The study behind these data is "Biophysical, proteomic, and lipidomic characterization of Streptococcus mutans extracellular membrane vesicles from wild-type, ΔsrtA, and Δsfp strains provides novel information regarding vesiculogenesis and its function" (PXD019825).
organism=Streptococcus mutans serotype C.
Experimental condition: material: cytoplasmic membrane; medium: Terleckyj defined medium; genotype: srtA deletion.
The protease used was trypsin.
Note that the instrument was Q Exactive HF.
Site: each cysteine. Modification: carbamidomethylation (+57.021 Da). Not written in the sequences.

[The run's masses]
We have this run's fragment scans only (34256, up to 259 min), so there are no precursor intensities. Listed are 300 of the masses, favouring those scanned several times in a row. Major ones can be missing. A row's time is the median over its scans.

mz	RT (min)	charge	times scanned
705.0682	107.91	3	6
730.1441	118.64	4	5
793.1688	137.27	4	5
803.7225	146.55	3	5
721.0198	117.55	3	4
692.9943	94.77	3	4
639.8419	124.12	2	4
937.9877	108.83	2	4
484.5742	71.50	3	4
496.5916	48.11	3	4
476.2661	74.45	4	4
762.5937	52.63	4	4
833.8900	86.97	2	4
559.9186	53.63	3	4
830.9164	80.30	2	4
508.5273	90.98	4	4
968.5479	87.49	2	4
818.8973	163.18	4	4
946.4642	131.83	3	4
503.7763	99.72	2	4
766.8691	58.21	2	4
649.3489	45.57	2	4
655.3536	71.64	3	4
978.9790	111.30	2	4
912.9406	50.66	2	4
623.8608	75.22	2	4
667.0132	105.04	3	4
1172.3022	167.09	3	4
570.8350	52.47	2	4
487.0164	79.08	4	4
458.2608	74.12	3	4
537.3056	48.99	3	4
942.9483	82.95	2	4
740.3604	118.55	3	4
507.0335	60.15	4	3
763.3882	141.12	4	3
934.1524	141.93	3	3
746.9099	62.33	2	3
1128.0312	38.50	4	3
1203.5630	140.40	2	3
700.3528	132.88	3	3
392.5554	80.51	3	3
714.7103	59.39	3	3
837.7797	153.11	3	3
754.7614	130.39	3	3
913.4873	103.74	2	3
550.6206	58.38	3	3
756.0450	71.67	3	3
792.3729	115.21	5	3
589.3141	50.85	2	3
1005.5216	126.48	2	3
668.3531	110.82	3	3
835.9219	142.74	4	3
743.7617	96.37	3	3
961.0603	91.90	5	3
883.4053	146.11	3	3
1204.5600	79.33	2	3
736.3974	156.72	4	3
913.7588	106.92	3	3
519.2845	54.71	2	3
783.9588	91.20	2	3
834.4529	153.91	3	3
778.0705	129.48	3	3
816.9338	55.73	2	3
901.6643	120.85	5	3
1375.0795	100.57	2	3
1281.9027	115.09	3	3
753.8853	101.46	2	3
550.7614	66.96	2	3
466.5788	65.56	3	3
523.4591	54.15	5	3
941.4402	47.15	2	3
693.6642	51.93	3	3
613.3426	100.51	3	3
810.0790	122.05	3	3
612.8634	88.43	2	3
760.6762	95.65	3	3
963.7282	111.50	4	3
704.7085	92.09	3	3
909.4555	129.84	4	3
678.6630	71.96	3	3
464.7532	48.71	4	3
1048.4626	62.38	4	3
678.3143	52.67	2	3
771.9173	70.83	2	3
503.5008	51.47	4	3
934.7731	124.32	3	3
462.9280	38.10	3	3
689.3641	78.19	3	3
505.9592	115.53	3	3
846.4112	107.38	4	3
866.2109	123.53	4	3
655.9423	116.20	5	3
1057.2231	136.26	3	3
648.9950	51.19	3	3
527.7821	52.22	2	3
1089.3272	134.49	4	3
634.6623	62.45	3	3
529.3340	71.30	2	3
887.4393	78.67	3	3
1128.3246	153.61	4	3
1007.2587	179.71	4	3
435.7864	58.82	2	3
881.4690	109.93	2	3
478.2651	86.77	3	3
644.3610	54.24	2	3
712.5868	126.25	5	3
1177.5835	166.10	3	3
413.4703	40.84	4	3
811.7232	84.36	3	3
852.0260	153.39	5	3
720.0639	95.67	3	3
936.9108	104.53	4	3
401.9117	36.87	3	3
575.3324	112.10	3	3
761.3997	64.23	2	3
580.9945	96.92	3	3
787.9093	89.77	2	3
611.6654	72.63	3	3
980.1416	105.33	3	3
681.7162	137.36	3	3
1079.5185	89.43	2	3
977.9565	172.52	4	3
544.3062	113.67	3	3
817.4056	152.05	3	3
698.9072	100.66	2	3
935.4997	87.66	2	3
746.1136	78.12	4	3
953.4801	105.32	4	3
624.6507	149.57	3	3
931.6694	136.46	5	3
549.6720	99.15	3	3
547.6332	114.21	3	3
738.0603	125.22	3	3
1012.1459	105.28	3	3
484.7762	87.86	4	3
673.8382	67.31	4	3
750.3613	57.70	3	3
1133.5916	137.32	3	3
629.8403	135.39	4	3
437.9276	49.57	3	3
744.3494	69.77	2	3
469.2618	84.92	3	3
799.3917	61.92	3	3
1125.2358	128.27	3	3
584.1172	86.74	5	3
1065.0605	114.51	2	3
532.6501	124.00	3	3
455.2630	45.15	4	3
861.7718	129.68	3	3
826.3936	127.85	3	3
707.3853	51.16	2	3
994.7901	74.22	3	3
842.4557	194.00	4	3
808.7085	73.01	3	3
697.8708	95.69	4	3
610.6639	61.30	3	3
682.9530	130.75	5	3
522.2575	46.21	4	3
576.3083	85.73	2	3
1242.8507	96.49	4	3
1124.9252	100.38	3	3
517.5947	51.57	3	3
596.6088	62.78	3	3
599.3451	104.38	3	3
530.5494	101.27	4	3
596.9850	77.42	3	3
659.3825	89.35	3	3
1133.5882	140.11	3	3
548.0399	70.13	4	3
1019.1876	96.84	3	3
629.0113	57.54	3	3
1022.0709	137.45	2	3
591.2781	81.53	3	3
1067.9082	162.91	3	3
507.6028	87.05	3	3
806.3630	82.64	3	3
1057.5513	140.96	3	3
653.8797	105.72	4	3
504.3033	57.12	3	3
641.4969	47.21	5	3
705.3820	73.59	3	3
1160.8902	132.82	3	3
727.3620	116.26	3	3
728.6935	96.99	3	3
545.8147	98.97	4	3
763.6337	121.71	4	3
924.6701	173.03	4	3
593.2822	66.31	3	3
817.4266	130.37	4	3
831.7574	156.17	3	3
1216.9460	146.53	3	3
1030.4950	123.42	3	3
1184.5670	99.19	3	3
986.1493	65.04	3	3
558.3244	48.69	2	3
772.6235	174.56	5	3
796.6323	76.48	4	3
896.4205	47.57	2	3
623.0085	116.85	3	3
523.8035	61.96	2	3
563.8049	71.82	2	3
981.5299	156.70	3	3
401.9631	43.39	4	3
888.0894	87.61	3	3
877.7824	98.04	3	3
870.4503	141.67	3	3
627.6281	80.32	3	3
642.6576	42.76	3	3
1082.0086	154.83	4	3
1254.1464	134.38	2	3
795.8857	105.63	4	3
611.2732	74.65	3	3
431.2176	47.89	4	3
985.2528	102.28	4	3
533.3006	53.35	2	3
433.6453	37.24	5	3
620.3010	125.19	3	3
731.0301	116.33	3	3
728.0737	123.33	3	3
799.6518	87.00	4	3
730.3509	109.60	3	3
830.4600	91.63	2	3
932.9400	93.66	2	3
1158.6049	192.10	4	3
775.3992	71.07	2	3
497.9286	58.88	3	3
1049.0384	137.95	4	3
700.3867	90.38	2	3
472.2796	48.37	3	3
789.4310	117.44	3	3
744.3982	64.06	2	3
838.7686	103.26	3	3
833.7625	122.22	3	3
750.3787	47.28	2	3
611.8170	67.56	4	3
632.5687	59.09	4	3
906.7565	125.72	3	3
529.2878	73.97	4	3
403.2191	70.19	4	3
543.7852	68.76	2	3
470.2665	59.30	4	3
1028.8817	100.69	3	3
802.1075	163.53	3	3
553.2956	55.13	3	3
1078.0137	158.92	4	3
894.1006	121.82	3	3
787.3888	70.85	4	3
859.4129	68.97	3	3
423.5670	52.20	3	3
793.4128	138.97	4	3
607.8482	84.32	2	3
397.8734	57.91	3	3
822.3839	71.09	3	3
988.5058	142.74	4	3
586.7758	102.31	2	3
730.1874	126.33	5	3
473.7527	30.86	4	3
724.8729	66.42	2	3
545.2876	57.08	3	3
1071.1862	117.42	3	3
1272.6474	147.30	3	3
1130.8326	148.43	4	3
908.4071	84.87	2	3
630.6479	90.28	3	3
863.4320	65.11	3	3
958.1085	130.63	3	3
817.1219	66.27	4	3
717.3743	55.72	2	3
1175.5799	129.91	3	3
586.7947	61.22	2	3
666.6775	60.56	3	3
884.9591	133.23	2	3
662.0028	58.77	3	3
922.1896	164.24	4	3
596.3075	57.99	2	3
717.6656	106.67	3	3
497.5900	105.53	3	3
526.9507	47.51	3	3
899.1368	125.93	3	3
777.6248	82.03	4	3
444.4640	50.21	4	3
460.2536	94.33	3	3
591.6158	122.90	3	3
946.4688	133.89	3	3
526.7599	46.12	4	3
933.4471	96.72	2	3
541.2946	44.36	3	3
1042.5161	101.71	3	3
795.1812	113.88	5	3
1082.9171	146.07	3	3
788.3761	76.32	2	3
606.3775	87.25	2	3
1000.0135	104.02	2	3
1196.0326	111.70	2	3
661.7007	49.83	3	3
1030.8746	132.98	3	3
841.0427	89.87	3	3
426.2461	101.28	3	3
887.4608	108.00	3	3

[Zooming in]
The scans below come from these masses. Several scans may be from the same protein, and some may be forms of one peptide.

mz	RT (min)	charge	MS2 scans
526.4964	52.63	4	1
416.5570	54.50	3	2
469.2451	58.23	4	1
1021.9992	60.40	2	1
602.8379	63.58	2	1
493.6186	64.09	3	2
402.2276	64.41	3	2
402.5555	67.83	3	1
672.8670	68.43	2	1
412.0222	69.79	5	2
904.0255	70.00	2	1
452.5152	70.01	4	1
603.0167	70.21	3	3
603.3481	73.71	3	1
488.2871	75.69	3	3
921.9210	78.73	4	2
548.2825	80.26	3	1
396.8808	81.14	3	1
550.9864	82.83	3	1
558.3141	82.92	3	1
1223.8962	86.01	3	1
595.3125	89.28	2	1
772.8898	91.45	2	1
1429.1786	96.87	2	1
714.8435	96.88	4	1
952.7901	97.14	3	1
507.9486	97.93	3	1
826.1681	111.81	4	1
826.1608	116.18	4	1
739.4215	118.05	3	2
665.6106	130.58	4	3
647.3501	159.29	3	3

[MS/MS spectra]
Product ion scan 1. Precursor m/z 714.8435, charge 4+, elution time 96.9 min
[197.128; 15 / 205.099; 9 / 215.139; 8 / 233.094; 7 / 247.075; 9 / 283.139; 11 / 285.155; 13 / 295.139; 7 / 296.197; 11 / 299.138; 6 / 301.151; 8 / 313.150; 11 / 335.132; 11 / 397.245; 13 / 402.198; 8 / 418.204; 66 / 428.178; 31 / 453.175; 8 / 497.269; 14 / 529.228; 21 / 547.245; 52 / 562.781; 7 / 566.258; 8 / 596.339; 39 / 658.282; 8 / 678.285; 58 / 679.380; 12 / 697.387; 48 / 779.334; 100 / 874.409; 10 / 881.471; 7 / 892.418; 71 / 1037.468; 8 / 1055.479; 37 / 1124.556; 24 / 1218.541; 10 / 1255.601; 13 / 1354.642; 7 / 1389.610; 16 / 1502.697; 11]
Fragment assignments:
ion	m/z
internal-PV	197.128
internal-TM-CO	205.099
internal-LT	215.139
internal-TM	233.094
internal-DM	247.075
b3-H2O	283.139
internal-LGN	285.155
internal-PSQ-H2O	295.139
internal-PVV	296.197
b3	301.151
internal-PSQ	313.150
internal-GNY	335.132
internal-PVVT	397.245
y4	418.204
internal-PSQD	428.178
b5	497.269
y5	547.245
b11^2	562.781
b6	596.339
y11-NH3^2	658.282
y6	678.285
b7-H2O	679.380
b7	697.387
y7	779.334
y8-H2O	874.409
b9	881.471
y8	892.418
y9-H2O	1037.468
y9	1055.479
b11	1124.556
y10	1218.541
b12	1255.601
y12	1389.610
y13	1502.697
Candidates, best first:
#1 DGKPVVTPSQDMVLGNYYLTMEGADR [confident]
Protein: DNA-directed RNA polymerase subunit beta' (rpoC, Q8DS47)

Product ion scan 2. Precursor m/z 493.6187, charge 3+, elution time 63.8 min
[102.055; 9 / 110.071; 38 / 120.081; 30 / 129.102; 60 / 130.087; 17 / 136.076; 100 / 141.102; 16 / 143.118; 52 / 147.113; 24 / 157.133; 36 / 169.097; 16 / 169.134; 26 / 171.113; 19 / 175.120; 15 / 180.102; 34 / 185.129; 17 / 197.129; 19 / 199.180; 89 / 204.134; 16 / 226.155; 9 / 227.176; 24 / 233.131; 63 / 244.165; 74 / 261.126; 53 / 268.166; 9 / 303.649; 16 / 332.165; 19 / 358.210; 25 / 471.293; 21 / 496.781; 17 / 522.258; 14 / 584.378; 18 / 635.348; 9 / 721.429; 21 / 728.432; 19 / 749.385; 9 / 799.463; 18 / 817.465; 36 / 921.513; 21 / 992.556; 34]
Fragment assignments:
ion	m/z
immonium E	102.055
immonium H	110.071
y1-H2O	129.102
y1-NH3	130.087
y1	147.113
a2	199.180
y2-H2O	226.155
b2	227.176
y2	244.165
internal-M[Oxidation]LA	332.165
y3	358.210
y4	471.293
y9^2	496.781
y5	584.378
y6	721.429
y8	921.513
y9	992.556
Candidates, best first:
#1 LLM[Oxidation]LAAEHILNPK [confident]
Protein: DNA-directed RNA polymerase subunit beta' (rpoC, Q8DS47)

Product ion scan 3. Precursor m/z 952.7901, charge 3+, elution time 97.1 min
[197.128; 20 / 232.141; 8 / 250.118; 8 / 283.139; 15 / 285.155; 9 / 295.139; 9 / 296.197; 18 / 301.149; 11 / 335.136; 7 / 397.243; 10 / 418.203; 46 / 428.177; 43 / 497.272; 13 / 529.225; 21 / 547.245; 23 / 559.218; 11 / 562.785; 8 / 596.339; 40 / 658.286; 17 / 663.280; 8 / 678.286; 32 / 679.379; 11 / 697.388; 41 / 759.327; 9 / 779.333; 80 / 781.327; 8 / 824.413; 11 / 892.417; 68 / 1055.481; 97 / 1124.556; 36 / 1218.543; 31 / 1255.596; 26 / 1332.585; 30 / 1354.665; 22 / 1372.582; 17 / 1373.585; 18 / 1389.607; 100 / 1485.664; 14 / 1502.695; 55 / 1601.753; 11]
The same neutral mass as scan 1, at another charge and at about the same time. Shared peaks include scan 1's y5, y6, y7, y8, y9, y10, y12 and y13.
Fragment assignments:
ion	m/z
internal-PV	197.128
b3-H2O	283.139
internal-LGN	285.155
internal-PVV	296.197
b3	301.149
internal-GNY	335.136
internal-PVVT	397.243
y4	418.203
internal-PSQD	428.177
b5	497.272
y5	547.245
internal-PSQDM	559.218
b11^2	562.785
b6	596.339
y11-NH3^2	658.286
y6	678.286
b7-H2O	679.379
b7	697.388
y7	779.333
y8	892.417
y9	1055.481
b11	1124.556
y10	1218.543
b12	1255.596
y11	1332.585
b13	1354.665
y12-NH3	1372.582
y12-NH3 iso1	1373.585
y12	1389.607
y13-NH3	1485.664
y13	1502.695
y14	1601.753
Candidates, best first:
#1 DGKPVVTPSQDMVLGNYYLTMEGADR [confident]
Protein: DNA-directed RNA polymerase subunit beta' (rpoC, Q8DS47)

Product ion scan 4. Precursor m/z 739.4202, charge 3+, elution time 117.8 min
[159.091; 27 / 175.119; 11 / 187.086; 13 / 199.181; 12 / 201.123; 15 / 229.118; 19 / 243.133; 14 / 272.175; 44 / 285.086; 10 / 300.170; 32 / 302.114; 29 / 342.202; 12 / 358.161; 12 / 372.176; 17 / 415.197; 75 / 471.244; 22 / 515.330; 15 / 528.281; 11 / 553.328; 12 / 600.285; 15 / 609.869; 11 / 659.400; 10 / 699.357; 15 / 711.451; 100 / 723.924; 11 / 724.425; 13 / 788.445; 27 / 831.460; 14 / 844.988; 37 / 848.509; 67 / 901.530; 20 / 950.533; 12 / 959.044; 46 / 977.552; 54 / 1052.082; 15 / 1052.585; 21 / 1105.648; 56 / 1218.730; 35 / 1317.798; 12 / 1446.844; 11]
Fragment assignments:
ion	m/z
immonium W	159.091
y1	175.119
internal-DI-CO	201.123
internal-DI	229.118
internal-LE	243.133
a2	272.175
b2	300.170
internal-WD	302.114
internal-DIL	342.202
internal-EEV	358.161
internal-LEE	372.176
b3	415.197
internal-DILE	471.244
y4	515.330
b4	528.281
y9^2	553.328
y10^2	609.869
y11^2	659.400
y6	711.451
y12^2	723.924
y12^2 iso1	724.425
y13^2	788.445
y14^2	844.988
y7	848.509
y15^2	901.530
y16-NH3^2	950.533
y16^2	959.044
y8	977.552
y17^2	1052.082
y17^2 iso1	1052.585
y9	1105.648
y10	1218.730
y11	1317.798
y12	1446.844
Candidates, best first:
#1 IWDILEEVIKEHPVLLNR [confident]
Protein: DNA-directed RNA polymerase subunit beta' (rpoC, Q8DS47)

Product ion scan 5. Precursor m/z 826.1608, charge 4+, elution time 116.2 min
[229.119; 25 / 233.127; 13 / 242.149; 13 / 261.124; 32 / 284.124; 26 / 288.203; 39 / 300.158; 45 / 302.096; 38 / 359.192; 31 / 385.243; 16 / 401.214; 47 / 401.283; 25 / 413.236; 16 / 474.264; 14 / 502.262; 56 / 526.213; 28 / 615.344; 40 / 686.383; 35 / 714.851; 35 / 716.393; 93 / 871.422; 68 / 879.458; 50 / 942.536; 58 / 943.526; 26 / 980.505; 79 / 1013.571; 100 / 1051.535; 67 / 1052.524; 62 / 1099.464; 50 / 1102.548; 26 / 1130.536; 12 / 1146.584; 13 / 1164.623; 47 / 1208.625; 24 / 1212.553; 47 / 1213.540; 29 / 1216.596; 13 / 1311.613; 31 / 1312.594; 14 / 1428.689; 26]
Fragment assignments: -
Candidates, best first: no reliable match

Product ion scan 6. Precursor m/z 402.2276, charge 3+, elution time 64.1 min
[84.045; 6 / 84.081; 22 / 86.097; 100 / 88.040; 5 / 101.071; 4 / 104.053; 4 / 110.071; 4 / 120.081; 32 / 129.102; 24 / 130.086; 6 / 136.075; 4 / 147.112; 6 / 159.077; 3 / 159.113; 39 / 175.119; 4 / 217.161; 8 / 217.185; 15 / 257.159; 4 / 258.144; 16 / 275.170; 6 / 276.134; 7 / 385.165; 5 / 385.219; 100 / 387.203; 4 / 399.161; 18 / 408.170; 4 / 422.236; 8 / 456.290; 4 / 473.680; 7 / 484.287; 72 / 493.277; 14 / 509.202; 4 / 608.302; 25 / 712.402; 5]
Fragment assignments:
ion	m/z
immonium Q-NH3	84.045
immonium K-NH3	84.081
immonium L/I	86.097
immonium D	88.040
immonium Q	101.071
immonium F	120.081
y1-H2O	129.102
y1-NH3	130.086
y1	147.112
y2-H2O	257.159
y2-NH3	258.144
y2	275.170
internal-FQ	276.134
b3	385.219
y3	422.236
a4	456.290
b4	484.287
y4	493.277
y5	608.302
b6	712.402
Candidates, best first:
#1 RLDVLDAFQK [confident]
Protein: DNA-directed RNA polymerase subunit beta' (rpoC, Q8DS47)

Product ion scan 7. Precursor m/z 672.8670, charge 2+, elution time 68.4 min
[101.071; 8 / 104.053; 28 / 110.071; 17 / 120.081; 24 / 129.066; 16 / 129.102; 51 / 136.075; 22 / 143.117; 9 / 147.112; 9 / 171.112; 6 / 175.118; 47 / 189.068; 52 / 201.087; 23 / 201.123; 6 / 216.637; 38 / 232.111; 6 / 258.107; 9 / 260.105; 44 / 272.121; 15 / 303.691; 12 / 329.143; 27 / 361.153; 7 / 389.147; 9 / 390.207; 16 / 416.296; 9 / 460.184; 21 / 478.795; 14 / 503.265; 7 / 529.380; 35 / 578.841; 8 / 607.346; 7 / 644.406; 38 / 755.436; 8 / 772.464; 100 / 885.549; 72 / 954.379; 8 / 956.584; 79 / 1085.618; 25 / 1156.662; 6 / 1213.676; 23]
Fragment assignments:
ion	m/z
immonium Q	101.071
immonium M	104.053
internal-GA	129.066
y1	175.118
b2	189.068
internal-AE	201.087
a3	232.111
internal-GAE	258.107
b3	260.105
internal-AEA	272.121
internal-GAEA	329.143
a4	361.153
b4	389.147
y3	416.296
b5	460.184
y8^2	478.795
y4	529.380
y11^2	607.346
y5	644.406
y6-NH3	755.436
y6	772.464
y7	885.549
y8	956.584
y9	1085.618
y10	1156.662
y11	1213.676
Candidates, best first:
#1 MGAEAIQDLLKR [confident]
Protein: DNA-directed RNA polymerase subunit beta' (rpoC, Q8DS47)

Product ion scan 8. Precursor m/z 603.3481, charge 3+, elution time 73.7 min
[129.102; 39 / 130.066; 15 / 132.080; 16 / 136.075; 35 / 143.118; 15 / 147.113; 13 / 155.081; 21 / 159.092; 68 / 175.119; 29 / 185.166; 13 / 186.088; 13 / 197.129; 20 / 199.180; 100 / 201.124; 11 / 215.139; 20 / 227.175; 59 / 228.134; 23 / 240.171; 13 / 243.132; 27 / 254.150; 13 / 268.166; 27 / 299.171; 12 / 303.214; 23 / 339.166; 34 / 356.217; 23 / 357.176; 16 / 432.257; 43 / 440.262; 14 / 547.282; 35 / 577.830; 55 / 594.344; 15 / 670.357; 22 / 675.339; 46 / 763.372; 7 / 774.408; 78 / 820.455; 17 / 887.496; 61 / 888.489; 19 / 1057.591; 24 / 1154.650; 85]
Fragment assignments:
ion	m/z
internal-PG	155.081
y1	175.119
internal-NA	186.088
a2	199.180
internal-LE-CO	215.139
b2	227.175
internal-LN	228.134
internal-LE	243.132
internal-PGI	268.166
internal-LNA	299.171
y2	303.214
internal-ELN-H2O	339.166
b3	356.217
internal-ELN	357.176
y3	432.257
y4	547.282
y10^2	577.830
y5	675.339
y6	774.408
y7	887.496
y9	1057.591
y10	1154.650
Candidates, best first:
#1 LLELNAPGIIVQN[Deamidated]EKR [confident]
Protein: DNA-directed RNA polymerase subunit beta' (rpoC, Q8DS47)

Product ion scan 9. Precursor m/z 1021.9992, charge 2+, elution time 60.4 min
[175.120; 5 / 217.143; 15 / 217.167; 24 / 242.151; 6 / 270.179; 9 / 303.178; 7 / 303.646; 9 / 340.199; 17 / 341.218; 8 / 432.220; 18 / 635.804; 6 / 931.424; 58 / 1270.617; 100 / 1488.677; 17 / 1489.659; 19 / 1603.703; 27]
Fragment assignments:
ion	m/z
y1	175.120
internal-GIA	242.151
b3	270.179
y2	303.178
internal-PNK	340.199
b4	341.218
y3	432.220
y10^2	635.804
y7	931.424
y10	1270.617
y12	1488.677
y13	1603.703
Candidates, best first:
#1 VGIAVDSMPNKPWTDEQR [confident]
Protein: DNA-directed RNA polymerase subunit beta' (rpoC, Q8DS47)

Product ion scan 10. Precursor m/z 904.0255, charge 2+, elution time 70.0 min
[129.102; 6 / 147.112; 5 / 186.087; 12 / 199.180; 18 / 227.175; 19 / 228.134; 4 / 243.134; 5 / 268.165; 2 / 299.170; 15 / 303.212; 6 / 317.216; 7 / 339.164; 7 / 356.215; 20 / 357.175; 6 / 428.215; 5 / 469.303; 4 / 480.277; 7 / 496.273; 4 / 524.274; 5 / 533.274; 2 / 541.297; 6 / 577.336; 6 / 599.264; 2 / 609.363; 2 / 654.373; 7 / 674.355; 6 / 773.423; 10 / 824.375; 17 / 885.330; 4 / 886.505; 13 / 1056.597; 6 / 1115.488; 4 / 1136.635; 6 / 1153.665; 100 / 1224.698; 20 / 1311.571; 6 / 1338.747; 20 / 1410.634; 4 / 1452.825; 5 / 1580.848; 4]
Relative to scan 8, the neutral mass is about 0.99 Da lighter. The peaks in common include scan 8's b2, b3 and y2. Shifted by that mass, divided by the ion's charge: scan 8's y5 to 674.355, y6 to 773.423, y7 to 886.505, y10 to 1153.665, y10^2 to 577.336.
Fragment assignments:
ion	m/z
internal-NA	186.087
a2	199.180
b2	227.175
internal-LN	228.134
internal-LE	243.134
internal-PGI	268.165
internal-LNA	299.170
y2	303.212
internal-ELN-H2O	339.164
b3	356.215
internal-ELN	357.175
internal-ELNA	428.215
b4	469.303
y10^2	577.336
b6	654.373
y5	674.355
y6	773.423
y7	886.505
y10-NH3	1136.635
y10	1153.665
y11	1224.698
y12	1338.747
Candidates, best first:
#1 LLELNAPGIIVQNEKR [confident]
Protein: DNA-directed RNA polymerase subunit beta' (rpoC, Q8DS47)

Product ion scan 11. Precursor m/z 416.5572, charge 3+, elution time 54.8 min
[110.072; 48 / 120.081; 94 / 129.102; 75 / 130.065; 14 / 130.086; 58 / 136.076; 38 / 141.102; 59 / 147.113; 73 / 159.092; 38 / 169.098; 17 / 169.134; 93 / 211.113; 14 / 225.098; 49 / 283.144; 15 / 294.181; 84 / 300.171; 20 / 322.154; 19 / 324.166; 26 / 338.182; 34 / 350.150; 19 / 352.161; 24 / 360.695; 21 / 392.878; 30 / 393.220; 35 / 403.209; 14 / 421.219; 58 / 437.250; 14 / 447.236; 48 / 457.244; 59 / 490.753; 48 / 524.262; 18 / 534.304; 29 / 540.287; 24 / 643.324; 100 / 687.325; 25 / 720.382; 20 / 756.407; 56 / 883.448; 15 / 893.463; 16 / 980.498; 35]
Fragment assignments:
ion	m/z
immonium H	110.072
immonium F	120.081
y1-H2O	129.102
y1-NH3	130.086
immonium Y	136.076
a2	141.102
y1	147.113
immonium W	159.092
b2	169.098
internal-SH	225.098
y2	294.181
internal-IW	300.171
internal-WY-CO	322.154
internal-VSH	324.166
internal-SHI	338.182
internal-WY	350.150
y9^3	392.878
internal-PVSH	421.219
internal-VSHI	437.250
y6^2	447.236
y3	457.244
y7^2	490.753
internal-SHIW	524.262
internal-PVSHI	534.304
y8^2	540.287
y4	643.324
internal-PVSHIW	720.382
y5	756.407
y6	893.463
y7	980.498
Candidates, best first:
#1 APVSHIWYFK [confident]
Protein: DNA-directed RNA polymerase subunit beta' (rpoC, Q8DS47)

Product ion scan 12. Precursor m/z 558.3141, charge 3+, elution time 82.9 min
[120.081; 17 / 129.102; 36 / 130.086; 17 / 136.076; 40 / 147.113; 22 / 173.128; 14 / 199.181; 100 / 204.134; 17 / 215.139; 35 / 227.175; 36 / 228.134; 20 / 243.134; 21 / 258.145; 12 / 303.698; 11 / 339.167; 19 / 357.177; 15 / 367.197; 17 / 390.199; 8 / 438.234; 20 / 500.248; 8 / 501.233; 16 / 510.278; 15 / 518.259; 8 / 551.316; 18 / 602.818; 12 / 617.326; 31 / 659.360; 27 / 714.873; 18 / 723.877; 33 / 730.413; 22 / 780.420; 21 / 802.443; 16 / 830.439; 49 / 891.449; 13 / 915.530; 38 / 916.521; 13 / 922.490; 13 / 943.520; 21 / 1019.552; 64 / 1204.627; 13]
Fragment assignments: -
Candidates, best first: no peptide assigned

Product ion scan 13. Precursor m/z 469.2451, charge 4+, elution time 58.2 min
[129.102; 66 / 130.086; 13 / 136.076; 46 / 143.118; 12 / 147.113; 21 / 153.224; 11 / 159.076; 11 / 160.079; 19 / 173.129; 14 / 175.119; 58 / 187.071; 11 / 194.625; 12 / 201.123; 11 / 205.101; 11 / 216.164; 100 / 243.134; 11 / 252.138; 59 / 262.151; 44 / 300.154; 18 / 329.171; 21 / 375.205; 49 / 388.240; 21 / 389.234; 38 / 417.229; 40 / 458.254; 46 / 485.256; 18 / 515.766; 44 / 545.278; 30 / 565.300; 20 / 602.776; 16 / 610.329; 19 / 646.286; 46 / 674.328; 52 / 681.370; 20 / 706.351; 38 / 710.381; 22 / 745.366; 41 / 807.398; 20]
Fragment assignments:
ion	m/z
y3^3	130.086
internal-DA-CO	159.076
y1	175.119
internal-DA	187.071
y3^2	194.625
y4^2	252.138
internal-EAV	300.154
y3	388.240
a3	389.234
b3	417.229
y8^2	458.254
y4-H2O	485.256
y9^2	515.766
y10^2	565.300
b5-CH4SO	610.329
b5	674.328
b6-CH4SO	681.370
b6	745.366
Candidates, best first:
#1 RM[Oxidation]LQEAVDALIDN[Deamidated]GRR [confident]
Protein: DNA-directed RNA polymerase subunit beta' (rpoC, Q8DS47)

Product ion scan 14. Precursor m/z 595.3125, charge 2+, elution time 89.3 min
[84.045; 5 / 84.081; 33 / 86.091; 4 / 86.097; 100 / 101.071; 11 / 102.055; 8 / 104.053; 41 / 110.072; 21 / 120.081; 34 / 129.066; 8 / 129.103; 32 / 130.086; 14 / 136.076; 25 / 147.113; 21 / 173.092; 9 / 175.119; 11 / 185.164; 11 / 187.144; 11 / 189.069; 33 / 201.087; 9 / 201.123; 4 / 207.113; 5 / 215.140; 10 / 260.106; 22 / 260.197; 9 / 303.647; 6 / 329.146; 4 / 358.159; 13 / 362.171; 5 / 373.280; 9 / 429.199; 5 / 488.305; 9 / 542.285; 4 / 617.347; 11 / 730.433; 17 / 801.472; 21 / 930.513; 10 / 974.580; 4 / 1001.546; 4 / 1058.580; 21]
Compared with scan 7, this peptide measures about 155.11 Da lighter. Shared peaks include scan 7's b2 and b3. Shifted by that mass: that scan's y6 to 617.347 (y5 here), y7 to 730.433 (y6 here), y8 to 801.472 (y7 here), y9 to 930.513 (y8 here), y10 to 1001.546 (y9 here).
Fragment assignments:
ion	m/z
immonium E-H2O	84.045
immonium K-NH3	84.081
immonium L/I	86.097
internal-GA-CO	101.071
immonium E	102.055
immonium M	104.053
internal-GA	129.066
y1-H2O	129.103
y1-NH3	130.086
y1	147.113
internal-AE-CO	173.092
b2	189.069
internal-AE	201.087
b3	260.106
y2	260.197
internal-GAEA	329.146
internal-IQ[Deamidated]D	358.159
y3	373.280
internal-AIQ[Deamidated]D	429.199
y4	488.305
y5	617.347
y6	730.433
y7	801.472
y8	930.513
y9	1001.546
y10	1058.580
Candidates, best first:
#1 MGAEAIQ[Deamidated]DLLK [confident]
Protein: DNA-directed RNA polymerase subunit beta' (rpoC, Q8DS47)

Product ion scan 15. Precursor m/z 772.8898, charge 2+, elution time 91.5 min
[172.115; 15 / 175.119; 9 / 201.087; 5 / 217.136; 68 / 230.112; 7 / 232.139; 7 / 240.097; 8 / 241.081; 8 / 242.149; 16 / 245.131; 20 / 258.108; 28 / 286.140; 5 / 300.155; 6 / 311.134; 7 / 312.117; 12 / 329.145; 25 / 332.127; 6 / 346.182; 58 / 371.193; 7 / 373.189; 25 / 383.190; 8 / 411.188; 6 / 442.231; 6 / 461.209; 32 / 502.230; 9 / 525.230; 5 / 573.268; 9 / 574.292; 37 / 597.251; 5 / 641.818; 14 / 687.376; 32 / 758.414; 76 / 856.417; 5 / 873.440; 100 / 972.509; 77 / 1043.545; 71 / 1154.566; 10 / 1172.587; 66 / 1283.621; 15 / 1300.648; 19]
Fragment assignments:
ion	m/z
y1	175.119
internal-EA	201.087
a2	217.136
internal-QE-CO	230.112
y2	232.139
internal-QE-H2O	240.097
internal-LQ	242.149
b2	245.131
internal-QE	258.108
internal-AVD	286.140
internal-EAV	300.155
internal-QEA-H2O	311.134
internal-QEA	329.145
y3	346.182
y7-NH3^2	371.193
b3	373.189
internal-LQEA	442.231
y4	461.209
b4	502.230
b5	573.268
y5	574.292
y12-H2O^2	641.818
y6	687.376
y7	758.414
y8-NH3	856.417
y8	873.440
y9	972.509
y10	1043.545
y11-H2O	1154.566
y11	1172.587
y12-NH3	1283.621
y12	1300.648
Candidates, best first:
#1 MLQEAVDALIDNGR [confident]
Protein: DNA-directed RNA polymerase subunit beta' (rpoC, Q8DS47)

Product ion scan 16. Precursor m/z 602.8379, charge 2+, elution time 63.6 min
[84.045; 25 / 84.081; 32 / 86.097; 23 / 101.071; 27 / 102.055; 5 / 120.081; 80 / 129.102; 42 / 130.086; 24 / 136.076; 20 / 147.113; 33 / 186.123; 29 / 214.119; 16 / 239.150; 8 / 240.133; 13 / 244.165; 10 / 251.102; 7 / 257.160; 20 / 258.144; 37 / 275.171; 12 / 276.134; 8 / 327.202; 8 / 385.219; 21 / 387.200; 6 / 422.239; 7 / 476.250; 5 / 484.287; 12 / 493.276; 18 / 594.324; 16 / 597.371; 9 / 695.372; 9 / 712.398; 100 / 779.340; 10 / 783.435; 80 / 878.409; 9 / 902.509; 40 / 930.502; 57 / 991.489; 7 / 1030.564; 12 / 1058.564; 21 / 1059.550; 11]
Same neutral mass as scan 6, at another charge. The peaks in common include that scan's b3, b4, b6, y1, y2, y3 and y4.
Fragment assignments:
ion	m/z
immonium Q-NH3	84.045
immonium K-NH3	84.081
immonium L/I	86.097
immonium Q	101.071
immonium F	120.081
y1-H2O	129.102
y1-NH3	130.086
y1	147.113
y2-H2O	257.160
y2-NH3	258.144
y2	275.171
internal-FQ	276.134
b3	385.219
y3	422.239
y4-NH3	476.250
b4	484.287
y4	493.276
parent-NH3^2	594.324
b5	597.371
b6-NH3	695.372
b6	712.398
b7	783.435
a8	902.509
b8	930.502
y9-H2O	1030.564
b9	1058.564
Candidates, best first:
#1 RLDVLDAFQK [confident]
Protein: DNA-directed RNA polymerase subunit beta' (rpoC, Q8DS47)

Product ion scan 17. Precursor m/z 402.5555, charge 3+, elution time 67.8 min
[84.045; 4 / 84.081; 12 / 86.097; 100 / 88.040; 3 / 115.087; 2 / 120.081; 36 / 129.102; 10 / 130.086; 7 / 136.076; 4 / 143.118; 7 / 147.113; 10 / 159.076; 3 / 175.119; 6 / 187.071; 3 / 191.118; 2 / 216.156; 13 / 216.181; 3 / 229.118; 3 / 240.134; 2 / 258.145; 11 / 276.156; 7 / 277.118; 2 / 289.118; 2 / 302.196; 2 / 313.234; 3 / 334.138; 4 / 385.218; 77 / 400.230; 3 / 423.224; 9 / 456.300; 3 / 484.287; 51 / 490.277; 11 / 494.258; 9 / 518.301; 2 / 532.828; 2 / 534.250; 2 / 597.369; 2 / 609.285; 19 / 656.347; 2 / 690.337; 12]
Compared with scan 16, this peptide measures about 0.98 Da heavier. The peaks in common include that scan's b3, b4, b5 and y1. Shifted by that mass: that scan's y2 to 276.156, y3 to 423.224, y4 to 494.258.
Fragment assignments:
ion	m/z
immonium K-NH3	84.081
immonium L/I	86.097
immonium D	88.040
immonium F	120.081
y1-H2O	129.102
y1-NH3	130.086
y1	147.113
internal-DA-CO	159.076
internal-DA	187.071
internal-LD	229.118
y2-H2O	258.145
y2	276.156
internal-FQ[Deamidated]	277.118
internal-DAF	334.138
b3	385.218
y3	423.224
b4	484.287
y4	494.258
b5	597.369
y5	609.285
Candidates, best first:
#1 RLDVLDAFQ[Deamidated]K [confident]
Protein: DNA-directed RNA polymerase subunit beta' (rpoC, Q8DS47)

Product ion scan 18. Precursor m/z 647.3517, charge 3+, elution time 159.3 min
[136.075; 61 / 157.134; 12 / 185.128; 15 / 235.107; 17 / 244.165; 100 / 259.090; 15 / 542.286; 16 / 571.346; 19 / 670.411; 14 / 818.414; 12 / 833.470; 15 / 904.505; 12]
Fragment assignments:
ion	m/z
immonium Y	136.075
a2	157.134
b2	185.128
internal-AY	235.107
y2	244.165
internal-EE	259.090
b5	542.286
y5	571.346
y6	670.411
b7	818.414
y7	833.470
y8	904.505
Candidates, best first:
#1 ALEEVIYFAAYVVIDPK [confident]
Protein: DNA-directed RNA polymerase subunit beta' (rpoC, Q8DS47)

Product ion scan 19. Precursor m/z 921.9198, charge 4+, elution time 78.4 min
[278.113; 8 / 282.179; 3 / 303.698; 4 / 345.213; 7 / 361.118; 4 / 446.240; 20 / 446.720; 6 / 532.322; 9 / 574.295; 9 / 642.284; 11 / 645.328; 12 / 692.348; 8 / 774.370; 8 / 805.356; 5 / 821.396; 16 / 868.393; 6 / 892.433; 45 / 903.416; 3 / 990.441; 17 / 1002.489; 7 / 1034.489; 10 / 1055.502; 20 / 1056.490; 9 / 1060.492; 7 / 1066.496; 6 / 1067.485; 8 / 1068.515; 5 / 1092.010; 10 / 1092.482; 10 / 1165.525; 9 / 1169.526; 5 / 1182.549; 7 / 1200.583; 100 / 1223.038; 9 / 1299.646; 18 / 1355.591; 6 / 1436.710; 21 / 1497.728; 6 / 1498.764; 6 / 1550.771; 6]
Fragment assignments:
ion	m/z
internal-YN	278.113
internal-PLA	282.179
internal-ACE	361.118
y4	446.240
b8^2	446.720
b5	532.322
y5	574.295
y6	645.328
b6	692.348
y7	774.370
b7	821.396
b8	892.433
y8	903.416
y9	990.441
y19-CH4SO^2	1002.489
y19^2	1034.489
b9	1055.502
y20^2	1092.010
y21^2	1165.525
b10	1169.526
y11	1200.583
y22^2	1223.038
y12	1299.646
b12	1355.591
y13	1436.710
Candidates, best first:
#1 LHPLACEAYNADFDGDQM[Oxidation]AIHVPLSEEAQAEAR [confident]
Protein: DNA-directed RNA polymerase subunit beta' (rpoC, Q8DS47)

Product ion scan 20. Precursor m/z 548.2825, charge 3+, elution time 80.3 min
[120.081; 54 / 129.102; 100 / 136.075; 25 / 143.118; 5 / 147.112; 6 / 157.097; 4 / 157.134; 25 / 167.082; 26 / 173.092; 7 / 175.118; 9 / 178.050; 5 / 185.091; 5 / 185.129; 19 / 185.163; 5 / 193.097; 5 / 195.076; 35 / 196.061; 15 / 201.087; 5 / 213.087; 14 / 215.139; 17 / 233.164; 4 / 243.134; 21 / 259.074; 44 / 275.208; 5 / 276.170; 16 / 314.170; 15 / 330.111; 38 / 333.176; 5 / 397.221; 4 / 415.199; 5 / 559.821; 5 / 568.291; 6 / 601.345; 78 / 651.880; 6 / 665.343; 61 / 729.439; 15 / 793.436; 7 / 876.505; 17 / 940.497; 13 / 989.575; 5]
Fragment assignments:
ion	m/z
immonium F	120.081
y1	175.118
b2-CH4SO	213.087
b2-H2O	259.074
internal-AIE	314.170
b3-H2O	330.111
y5^2	333.176
y6^2	397.221
y4	568.291
y5-CH4SO	601.345
y5	665.343
y6-CH4SO	729.439
y6	793.436
y7-CH4SO	876.505
y7	940.497
Candidates, best first:
#1 EM[Oxidation]AIELFKPFVM[Oxidation]R [probable]
Protein: DNA-directed RNA polymerase subunit beta' (rpoC, Q8DS47)

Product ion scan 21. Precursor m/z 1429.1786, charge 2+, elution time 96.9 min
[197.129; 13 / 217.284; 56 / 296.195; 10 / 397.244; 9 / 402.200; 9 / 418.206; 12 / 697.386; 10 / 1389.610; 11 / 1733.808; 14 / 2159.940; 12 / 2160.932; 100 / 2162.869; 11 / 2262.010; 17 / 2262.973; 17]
Fragment assignments:
ion	m/z
y4	418.206
b7	697.386
y12	1389.610
y19	2159.940
y19 iso1	2160.932
Candidates, best first:
#1 DGKPVVTPSQDMVLGNYYLTMEGADR as its M+1 isotope [unlikely]
#2 DGKPVVTPSQDMVLGN[Deamidated]YYLTMEGADR [unlikely]
#3 DGKPVVTPSQ[Deamidated]DMVLGNYYLTMEGADR [unlikely]
The 1 Da shift has two readings: isotope or deamidation.
Protein: DNA-directed RNA polymerase subunit beta' (rpoC, Q8DS47), if the peptide is right

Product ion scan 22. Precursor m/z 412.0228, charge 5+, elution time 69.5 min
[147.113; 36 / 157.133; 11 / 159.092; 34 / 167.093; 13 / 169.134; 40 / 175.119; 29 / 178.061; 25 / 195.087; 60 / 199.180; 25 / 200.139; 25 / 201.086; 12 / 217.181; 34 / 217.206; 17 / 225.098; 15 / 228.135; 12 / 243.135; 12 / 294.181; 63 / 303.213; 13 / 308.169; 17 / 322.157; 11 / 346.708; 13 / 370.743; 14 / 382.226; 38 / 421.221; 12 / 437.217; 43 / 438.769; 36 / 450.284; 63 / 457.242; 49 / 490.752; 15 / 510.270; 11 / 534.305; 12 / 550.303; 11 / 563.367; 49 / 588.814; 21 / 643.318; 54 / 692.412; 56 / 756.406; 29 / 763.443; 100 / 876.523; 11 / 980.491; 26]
Relative to scan 11, the neutral mass is about 808.43 Da heavier. Recurring here: scan 11's y1, y2, y3, y4, y5, y7 and y7^2.
Fragment assignments:
ion	m/z
y1	147.113
immonium W	159.092
y2	294.181
internal-GHI	308.169
internal-PVSH	421.221
y3	457.242
y7^2	490.752
internal-PVSHI	534.305
y9^2	588.814
y4	643.318
y5	756.406
y7	980.491
Candidates, best first:
#1 MGHIELKAPVSHIWYFK [probable]
Protein: DNA-directed RNA polymerase subunit beta' (rpoC, Q8DS47)

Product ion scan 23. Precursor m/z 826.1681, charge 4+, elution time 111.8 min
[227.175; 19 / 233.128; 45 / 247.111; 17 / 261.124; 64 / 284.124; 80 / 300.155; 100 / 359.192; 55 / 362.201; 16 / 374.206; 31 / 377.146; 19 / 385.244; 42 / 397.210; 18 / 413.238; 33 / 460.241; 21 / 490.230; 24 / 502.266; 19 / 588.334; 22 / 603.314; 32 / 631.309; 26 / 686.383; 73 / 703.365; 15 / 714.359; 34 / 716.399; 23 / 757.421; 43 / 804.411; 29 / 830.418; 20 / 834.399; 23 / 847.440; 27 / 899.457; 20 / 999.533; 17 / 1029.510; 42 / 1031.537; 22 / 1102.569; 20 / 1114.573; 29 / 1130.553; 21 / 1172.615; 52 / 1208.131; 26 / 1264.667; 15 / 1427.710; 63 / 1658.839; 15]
Fragment assignments:
ion	m/z
b2	227.175
internal-PAD	284.124
internal-ADL	300.155
y3	359.192
internal-LPY	374.206
internal-FND	377.146
internal-PADL	397.210
y4	460.241
internal-LFND	490.230
internal-PYLQ	502.266
y5	588.334
b5	603.314
internal-PYLQE	631.309
y6	703.365
y13^2	714.359
b6	716.399
y7	804.411
b7-NH3	830.418
y15-NH3^2	834.399
b7	847.440
y16^2	899.457
y18^2	1029.510
y9	1031.537
y10	1102.569
b10	1130.553
y13	1427.710
Candidates, best first:
#1 ILFNDIMPADLPYLQEPNNANLTDKTPDK as its M+1 isotope [confident]
Protein: DNA-directed RNA polymerase subunit beta' (rpoC, Q8DS47)

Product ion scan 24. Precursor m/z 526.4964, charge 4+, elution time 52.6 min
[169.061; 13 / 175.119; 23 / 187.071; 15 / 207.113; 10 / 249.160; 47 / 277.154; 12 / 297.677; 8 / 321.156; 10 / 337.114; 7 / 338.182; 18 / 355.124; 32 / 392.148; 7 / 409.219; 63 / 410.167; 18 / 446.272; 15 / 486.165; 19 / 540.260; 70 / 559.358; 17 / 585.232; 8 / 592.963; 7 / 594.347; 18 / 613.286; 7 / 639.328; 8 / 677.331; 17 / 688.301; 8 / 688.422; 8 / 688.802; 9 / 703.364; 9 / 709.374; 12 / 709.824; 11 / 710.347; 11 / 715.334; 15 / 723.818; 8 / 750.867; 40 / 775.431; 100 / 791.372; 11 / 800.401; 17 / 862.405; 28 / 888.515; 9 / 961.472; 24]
Fragment assignments:
ion	m/z
b2-H2O	169.061
y1	175.119
b2	187.071
y2-NH3	321.156
y2	338.182
b4-H2O	355.124
y3	409.219
b5-H2O	486.165
y4	540.260
b6-H2O	585.232
y10^2	613.286
y5	639.328
y11^2	677.331
b12-H2O^2	688.301
b12-H2O^2 iso1	688.802
b13-H2O^2	723.818
y12^2	750.867
y13^2	800.401
Candidates, best first:
#1 EGEGMVFKDRDEAVMAYR [confident]
Protein: DNA-directed RNA polymerase subunit beta' (rpoC, Q8DS47)
Probable second peptide in the scan: YLSEIISAR (2+), giving b2 277.154, y4 446.272, y5 559.358, y7 775.431, y8 888.515

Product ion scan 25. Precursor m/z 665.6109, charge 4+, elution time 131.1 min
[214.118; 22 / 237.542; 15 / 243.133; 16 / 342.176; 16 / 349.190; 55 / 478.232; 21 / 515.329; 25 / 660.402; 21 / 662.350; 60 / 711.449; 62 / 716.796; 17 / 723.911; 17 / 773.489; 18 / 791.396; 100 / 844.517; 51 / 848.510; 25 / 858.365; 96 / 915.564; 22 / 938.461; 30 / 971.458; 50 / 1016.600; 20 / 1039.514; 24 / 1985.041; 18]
Compared with scan 4, the neutral mass is about 443.18 Da heavier. The peaks in common include scan 4's y4, y6, y7 and y12^2. Moved by the same mass: that scan's b3 to 858.365 (b7 here), b4 to 971.458 (b8 here).
Fragment assignments:
ion	m/z
y4	515.329
y6	711.449
y12^2	723.911
y7	848.510
b7	858.365
b8	971.458
Candidates, best first:
#1 GDDRIWDILEEVIKEHPVLLNR [probable]
Protein: DNA-directed RNA polymerase subunit beta' (rpoC, Q8DS47)
Probable second peptide in the scan: VNQIGTLTETFEAIEMAK (3+), giving b2 214.118, b3 342.176, y3 349.190, y4 478.232, y6 662.350, y7 791.396, y8 938.461, y9 1039.514

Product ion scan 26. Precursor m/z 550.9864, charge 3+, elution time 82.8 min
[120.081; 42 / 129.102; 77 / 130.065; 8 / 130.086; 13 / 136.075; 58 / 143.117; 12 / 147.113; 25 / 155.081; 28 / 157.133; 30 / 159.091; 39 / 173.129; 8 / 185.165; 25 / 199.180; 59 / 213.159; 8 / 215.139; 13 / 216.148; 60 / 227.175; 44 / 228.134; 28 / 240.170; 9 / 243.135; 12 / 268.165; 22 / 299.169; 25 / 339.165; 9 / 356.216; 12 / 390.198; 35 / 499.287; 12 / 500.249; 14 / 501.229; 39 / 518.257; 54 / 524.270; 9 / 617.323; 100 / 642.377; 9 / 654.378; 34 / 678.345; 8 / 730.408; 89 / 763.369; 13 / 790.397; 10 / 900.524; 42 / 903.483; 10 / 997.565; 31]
Against scan 10, the neutral mass is about 156.10 Da lighter. Recurring here: scan 10's b2, b3 and b6. Moved by the same mass: that scan's y2 to 147.113 (y1 here), y5 to 518.257 (y4 here), y6 to 617.323 (y5 here), y7 to 730.408 (y6 here), y10 to 997.565 (y9 here).
Fragment assignments:
ion	m/z
y1-H2O	129.102
y1-NH3	130.086
y1	147.113
internal-PG	155.081
internal-IV-CO	185.165
a2	199.180
internal-IV	213.159
internal-LE-CO	215.139
b2	227.175
internal-LN	228.134
internal-LE	243.135
internal-PGI	268.165
internal-LNA	299.169
b3	356.216
y3	390.198
y9^2	499.287
y4-H2O	500.249
y4-NH3	501.229
y4	518.257
y5	617.323
b6	654.378
y6	730.408
y9	997.565
Candidates, best first:
#1 LLELNAPGIIVQNEK [confident]
Protein: DNA-directed RNA polymerase subunit beta' (rpoC, Q8DS47)

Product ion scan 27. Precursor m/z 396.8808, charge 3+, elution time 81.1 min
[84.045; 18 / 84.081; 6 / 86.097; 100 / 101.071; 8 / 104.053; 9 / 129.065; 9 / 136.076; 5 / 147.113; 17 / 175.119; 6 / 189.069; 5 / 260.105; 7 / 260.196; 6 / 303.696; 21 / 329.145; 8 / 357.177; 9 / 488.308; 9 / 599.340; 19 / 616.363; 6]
Compared with scan 14, this peptide measures about 0.99 Da lighter. Shared peaks include scan 14's b2, b3, y1, y2 and y4. Shifted by that mass: that scan's y5 to 616.363.
Fragment assignments:
ion	m/z
immonium E-H2O	84.045
immonium K-NH3	84.081
immonium L/I	86.097
immonium Q	101.071
immonium M	104.053
internal-GA	129.065
y1	147.113
b2	189.069
b3	260.105
y2	260.196
internal-GAEA	329.145
internal-IQD	357.177
y4	488.308
y5-NH3	599.340
y5	616.363
Candidates, best first:
#1 MGAEAIQDLLK [confident]
Protein: DNA-directed RNA polymerase subunit beta' (rpoC, Q8DS47)

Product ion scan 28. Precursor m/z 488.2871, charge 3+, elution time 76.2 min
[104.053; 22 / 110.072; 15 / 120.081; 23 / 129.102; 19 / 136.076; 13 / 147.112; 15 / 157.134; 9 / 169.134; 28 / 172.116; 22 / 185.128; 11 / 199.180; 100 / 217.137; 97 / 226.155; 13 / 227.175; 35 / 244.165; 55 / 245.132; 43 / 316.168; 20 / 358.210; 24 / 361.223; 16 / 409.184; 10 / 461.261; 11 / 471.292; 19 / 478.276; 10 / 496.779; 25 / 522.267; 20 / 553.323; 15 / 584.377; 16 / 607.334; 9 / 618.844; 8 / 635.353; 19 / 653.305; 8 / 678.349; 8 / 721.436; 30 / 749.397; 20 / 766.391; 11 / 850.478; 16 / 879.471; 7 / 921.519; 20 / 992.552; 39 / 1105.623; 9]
Against scan 2, this peptide measures about 15.99 Da lighter. The peaks in common include scan 2's b2, y1, y2, y5, y6 and y8.
Fragment assignments:
ion	m/z
immonium M	104.053
immonium H	110.072
y1-H2O	129.102
y1	147.112
internal-LA-CO	157.134
internal-LA	185.128
a2	199.180
internal-LM-CO	217.137
y2-H2O	226.155
b2	227.175
y2	244.165
internal-LM	245.132
internal-MLA	316.168
b3	358.210
y6^2	361.223
internal-AAEH	409.184
y8^2	461.261
b4	471.292
internal-HILN	478.276
b9^2	496.779
b10^2	553.323
y5	584.377
y11^2	618.844
y6	721.436
y7	850.478
b8	879.471
y8	921.519
b9	992.552
b10	1105.623
Candidates, best first:
#1 LLMLAAEHILNPK [confident]
Protein: DNA-directed RNA polymerase subunit beta' (rpoC, Q8DS47)

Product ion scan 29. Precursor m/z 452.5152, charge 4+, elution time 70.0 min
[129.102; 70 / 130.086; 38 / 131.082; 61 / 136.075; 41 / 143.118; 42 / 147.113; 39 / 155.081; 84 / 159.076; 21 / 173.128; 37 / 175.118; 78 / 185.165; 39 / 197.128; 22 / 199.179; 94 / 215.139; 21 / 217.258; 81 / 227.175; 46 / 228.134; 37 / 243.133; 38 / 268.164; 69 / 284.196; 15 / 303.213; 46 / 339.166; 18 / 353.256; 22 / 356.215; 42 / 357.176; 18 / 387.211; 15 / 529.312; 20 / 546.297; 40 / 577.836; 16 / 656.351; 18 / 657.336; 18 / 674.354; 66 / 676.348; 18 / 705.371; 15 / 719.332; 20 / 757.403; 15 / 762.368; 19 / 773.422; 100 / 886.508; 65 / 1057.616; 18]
The same neutral mass as scan 10, at another charge and at about the same time. Recurring here: scan 10's b2, b3, y2, y5, y6 and y7.
Fragment assignments:
ion	m/z
y1	175.118
a2	199.179
b2	227.175
internal-PGI	268.164
internal-GII	284.196
y2	303.213
internal-ELN-H2O	339.166
b3	356.215
internal-ELN	357.176
y6^2	387.211
y4	546.297
y5-H2O	656.351
y5-NH3	657.336
y5	674.354
y6	773.422
y7	886.508
Candidates, best first:
#1 LLELNAPGIIVQNEKR [confident]
Protein: DNA-directed RNA polymerase subunit beta' (rpoC, Q8DS47)

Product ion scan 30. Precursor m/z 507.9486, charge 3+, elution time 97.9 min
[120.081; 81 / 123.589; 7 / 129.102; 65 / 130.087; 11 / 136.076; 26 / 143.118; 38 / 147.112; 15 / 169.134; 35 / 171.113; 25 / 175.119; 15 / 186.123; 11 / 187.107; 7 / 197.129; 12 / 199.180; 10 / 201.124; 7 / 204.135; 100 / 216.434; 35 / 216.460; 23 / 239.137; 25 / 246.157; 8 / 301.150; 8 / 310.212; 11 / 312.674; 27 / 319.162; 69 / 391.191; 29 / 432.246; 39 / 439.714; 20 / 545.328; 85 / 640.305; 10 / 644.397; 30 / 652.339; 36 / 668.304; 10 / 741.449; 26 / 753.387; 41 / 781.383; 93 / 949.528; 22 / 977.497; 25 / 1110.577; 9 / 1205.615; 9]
Fragment assignments:
ion	m/z
immonium F	120.081
y1-H2O	129.102
y1-NH3	130.087
a2	143.118
y1	147.112
internal-PV-CO	169.134
b2	171.113
y2-H2O	186.123
y2-NH3	187.107
internal-PV	197.129
y2	204.135
y3-H2O	301.150
internal-PVL	310.212
y3	319.162
y4	432.246
y5	545.328
y6	644.397
y7	741.449
a7	753.387
b7	781.383
b9	977.497
y10	1110.577
Candidates, best first:
#1 LGIQAFEPVLIDGK with a sodium ion in place of a proton (+21.982 Da); the site is not settled [probable]
Protein: DNA-directed RNA polymerase subunit beta' (rpoC, Q8DS47)

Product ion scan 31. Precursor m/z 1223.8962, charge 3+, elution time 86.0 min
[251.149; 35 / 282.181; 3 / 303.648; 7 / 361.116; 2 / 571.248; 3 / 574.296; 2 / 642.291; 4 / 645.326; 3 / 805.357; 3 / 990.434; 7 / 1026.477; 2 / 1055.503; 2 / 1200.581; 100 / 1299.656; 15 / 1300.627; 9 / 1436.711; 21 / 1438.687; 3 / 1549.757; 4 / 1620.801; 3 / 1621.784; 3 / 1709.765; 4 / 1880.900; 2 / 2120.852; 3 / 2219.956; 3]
Fragment assignments:
ion	m/z
b2	251.149
internal-PLA	282.181
internal-ACE	361.116
y5	574.296
internal-PLACEA	642.291
y6	645.326
y9	990.434
y19^2	1026.477
b9	1055.503
y11	1200.581
y12	1299.656
y13	1436.711
y31^2	1709.765
Candidates, best first:
#1 LHPLACEAYNADFDGDQMAIHVPLSEEAQAEAR as its M+1 isotope [probable]
Protein: DNA-directed RNA polymerase subunit beta' (rpoC, Q8DS47)

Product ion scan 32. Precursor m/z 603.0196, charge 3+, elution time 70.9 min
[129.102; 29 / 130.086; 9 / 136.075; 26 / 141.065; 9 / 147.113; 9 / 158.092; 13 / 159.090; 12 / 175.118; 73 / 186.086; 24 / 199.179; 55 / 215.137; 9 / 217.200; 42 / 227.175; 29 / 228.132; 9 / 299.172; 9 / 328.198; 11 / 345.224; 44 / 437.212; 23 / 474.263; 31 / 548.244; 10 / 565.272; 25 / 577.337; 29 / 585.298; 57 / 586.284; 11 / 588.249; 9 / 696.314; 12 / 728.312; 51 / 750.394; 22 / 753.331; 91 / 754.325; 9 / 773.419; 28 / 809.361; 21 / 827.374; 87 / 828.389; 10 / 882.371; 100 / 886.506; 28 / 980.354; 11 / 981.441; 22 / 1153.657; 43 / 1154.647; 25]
The same neutral mass as scan 10, at another charge. Recurring here: that scan's b2, y6, y7, y10 and y10^2.
Fragment assignments:
ion	m/z
y1-NH3	158.092
y1	175.118
a2	199.179
b2	227.175
internal-LNA	299.172
y10^2	577.337
y6	773.419
y7	886.506
y10	1153.657
Candidates, best first:
#1 LLELNAPGIIVQNEKR [probable]
Protein: DNA-directed RNA polymerase subunit beta' (rpoC, Q8DS47)

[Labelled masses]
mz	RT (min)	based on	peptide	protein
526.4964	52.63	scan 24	EGEGMVFKDRDEAVMAYR	rpoC
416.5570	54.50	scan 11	APVSHIWYFK	rpoC
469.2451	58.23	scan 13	RM[Oxidation]LQEAVDALIDN[Deamidated]GRR	rpoC
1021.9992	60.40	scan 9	VGIAVDSMPNKPWTDEQR	rpoC
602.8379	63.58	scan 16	RLDVLDAFQK	rpoC
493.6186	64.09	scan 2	LLM[Oxidation]LAAEHILNPK	rpoC
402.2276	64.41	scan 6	RLDVLDAFQK	rpoC
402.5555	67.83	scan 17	RLDVLDAFQ[Deamidated]K	rpoC
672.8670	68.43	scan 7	MGAEAIQDLLKR	rpoC
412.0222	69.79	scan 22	MGHIELKAPVSHIWYFK	rpoC
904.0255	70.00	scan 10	LLELNAPGIIVQNEKR	rpoC
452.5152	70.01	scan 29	LLELNAPGIIVQNEKR	rpoC
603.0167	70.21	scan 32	LLELNAPGIIVQNEKR	rpoC
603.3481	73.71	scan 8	LLELNAPGIIVQN[Deamidated]EKR	rpoC
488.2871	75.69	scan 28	LLMLAAEHILNPK	rpoC
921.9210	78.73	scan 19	LHPLACEAYNADFDGDQM[Oxidation]AIHVPLSEEAQAEAR	rpoC
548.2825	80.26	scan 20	EM[Oxidation]AIELFKPFVM[Oxidation]R	rpoC
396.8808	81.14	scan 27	MGAEAIQDLLK	rpoC
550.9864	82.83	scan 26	LLELNAPGIIVQNEK	rpoC
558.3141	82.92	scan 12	unlabelled	-
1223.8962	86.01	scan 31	LHPLACEAYNADFDGDQMAIHVPLSEEAQAEAR as its M+1 isotope	rpoC
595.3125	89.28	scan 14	MGAEAIQ[Deamidated]DLLK	rpoC
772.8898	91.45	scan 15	MLQEAVDALIDNGR	rpoC
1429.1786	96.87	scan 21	DGKPVVTPSQDMVLGNYYLTMEGADR as its M+1 isotope (only a guess)	rpoC, if the peptide is right
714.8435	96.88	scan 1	DGKPVVTPSQDMVLGNYYLTMEGADR	rpoC
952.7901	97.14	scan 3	DGKPVVTPSQDMVLGNYYLTMEGADR	rpoC
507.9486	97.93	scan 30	LGIQAFEPVLIDGK with a sodium ion in place of a proton (+21.982 Da) (unlocalised)	rpoC
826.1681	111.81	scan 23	ILFNDIMPADLPYLQEPNNANLTDKTPDK as its M+1 isotope	rpoC
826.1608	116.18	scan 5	unlabelled	-
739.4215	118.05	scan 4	IWDILEEVIKEHPVLLNR	rpoC
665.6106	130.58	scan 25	GDDRIWDILEEVIKEHPVLLNR	rpoC
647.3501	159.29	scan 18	ALEEVIYFAAYVVIDPK	rpoC

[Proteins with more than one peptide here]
- Scans 1, 2, 3, 4, 6, 7, 8, 9, 10, 11, 13, 14, 15, 16, 17, 18, 19, 20, 22, 23, 24, 25, 26, 27, 28, 29, 30, 31 and 32: 20 peptides of DNA-directed RNA polymerase subunit beta' (rpoC, Q8DS47). These scans cover residues 92-108, 124-140, 171-182, 210-219, 272-302, 361-373, 394-415, 422-435, 439-528, 538-555 and 566-594 of its 1209 residues. Scan 21 may belong here too.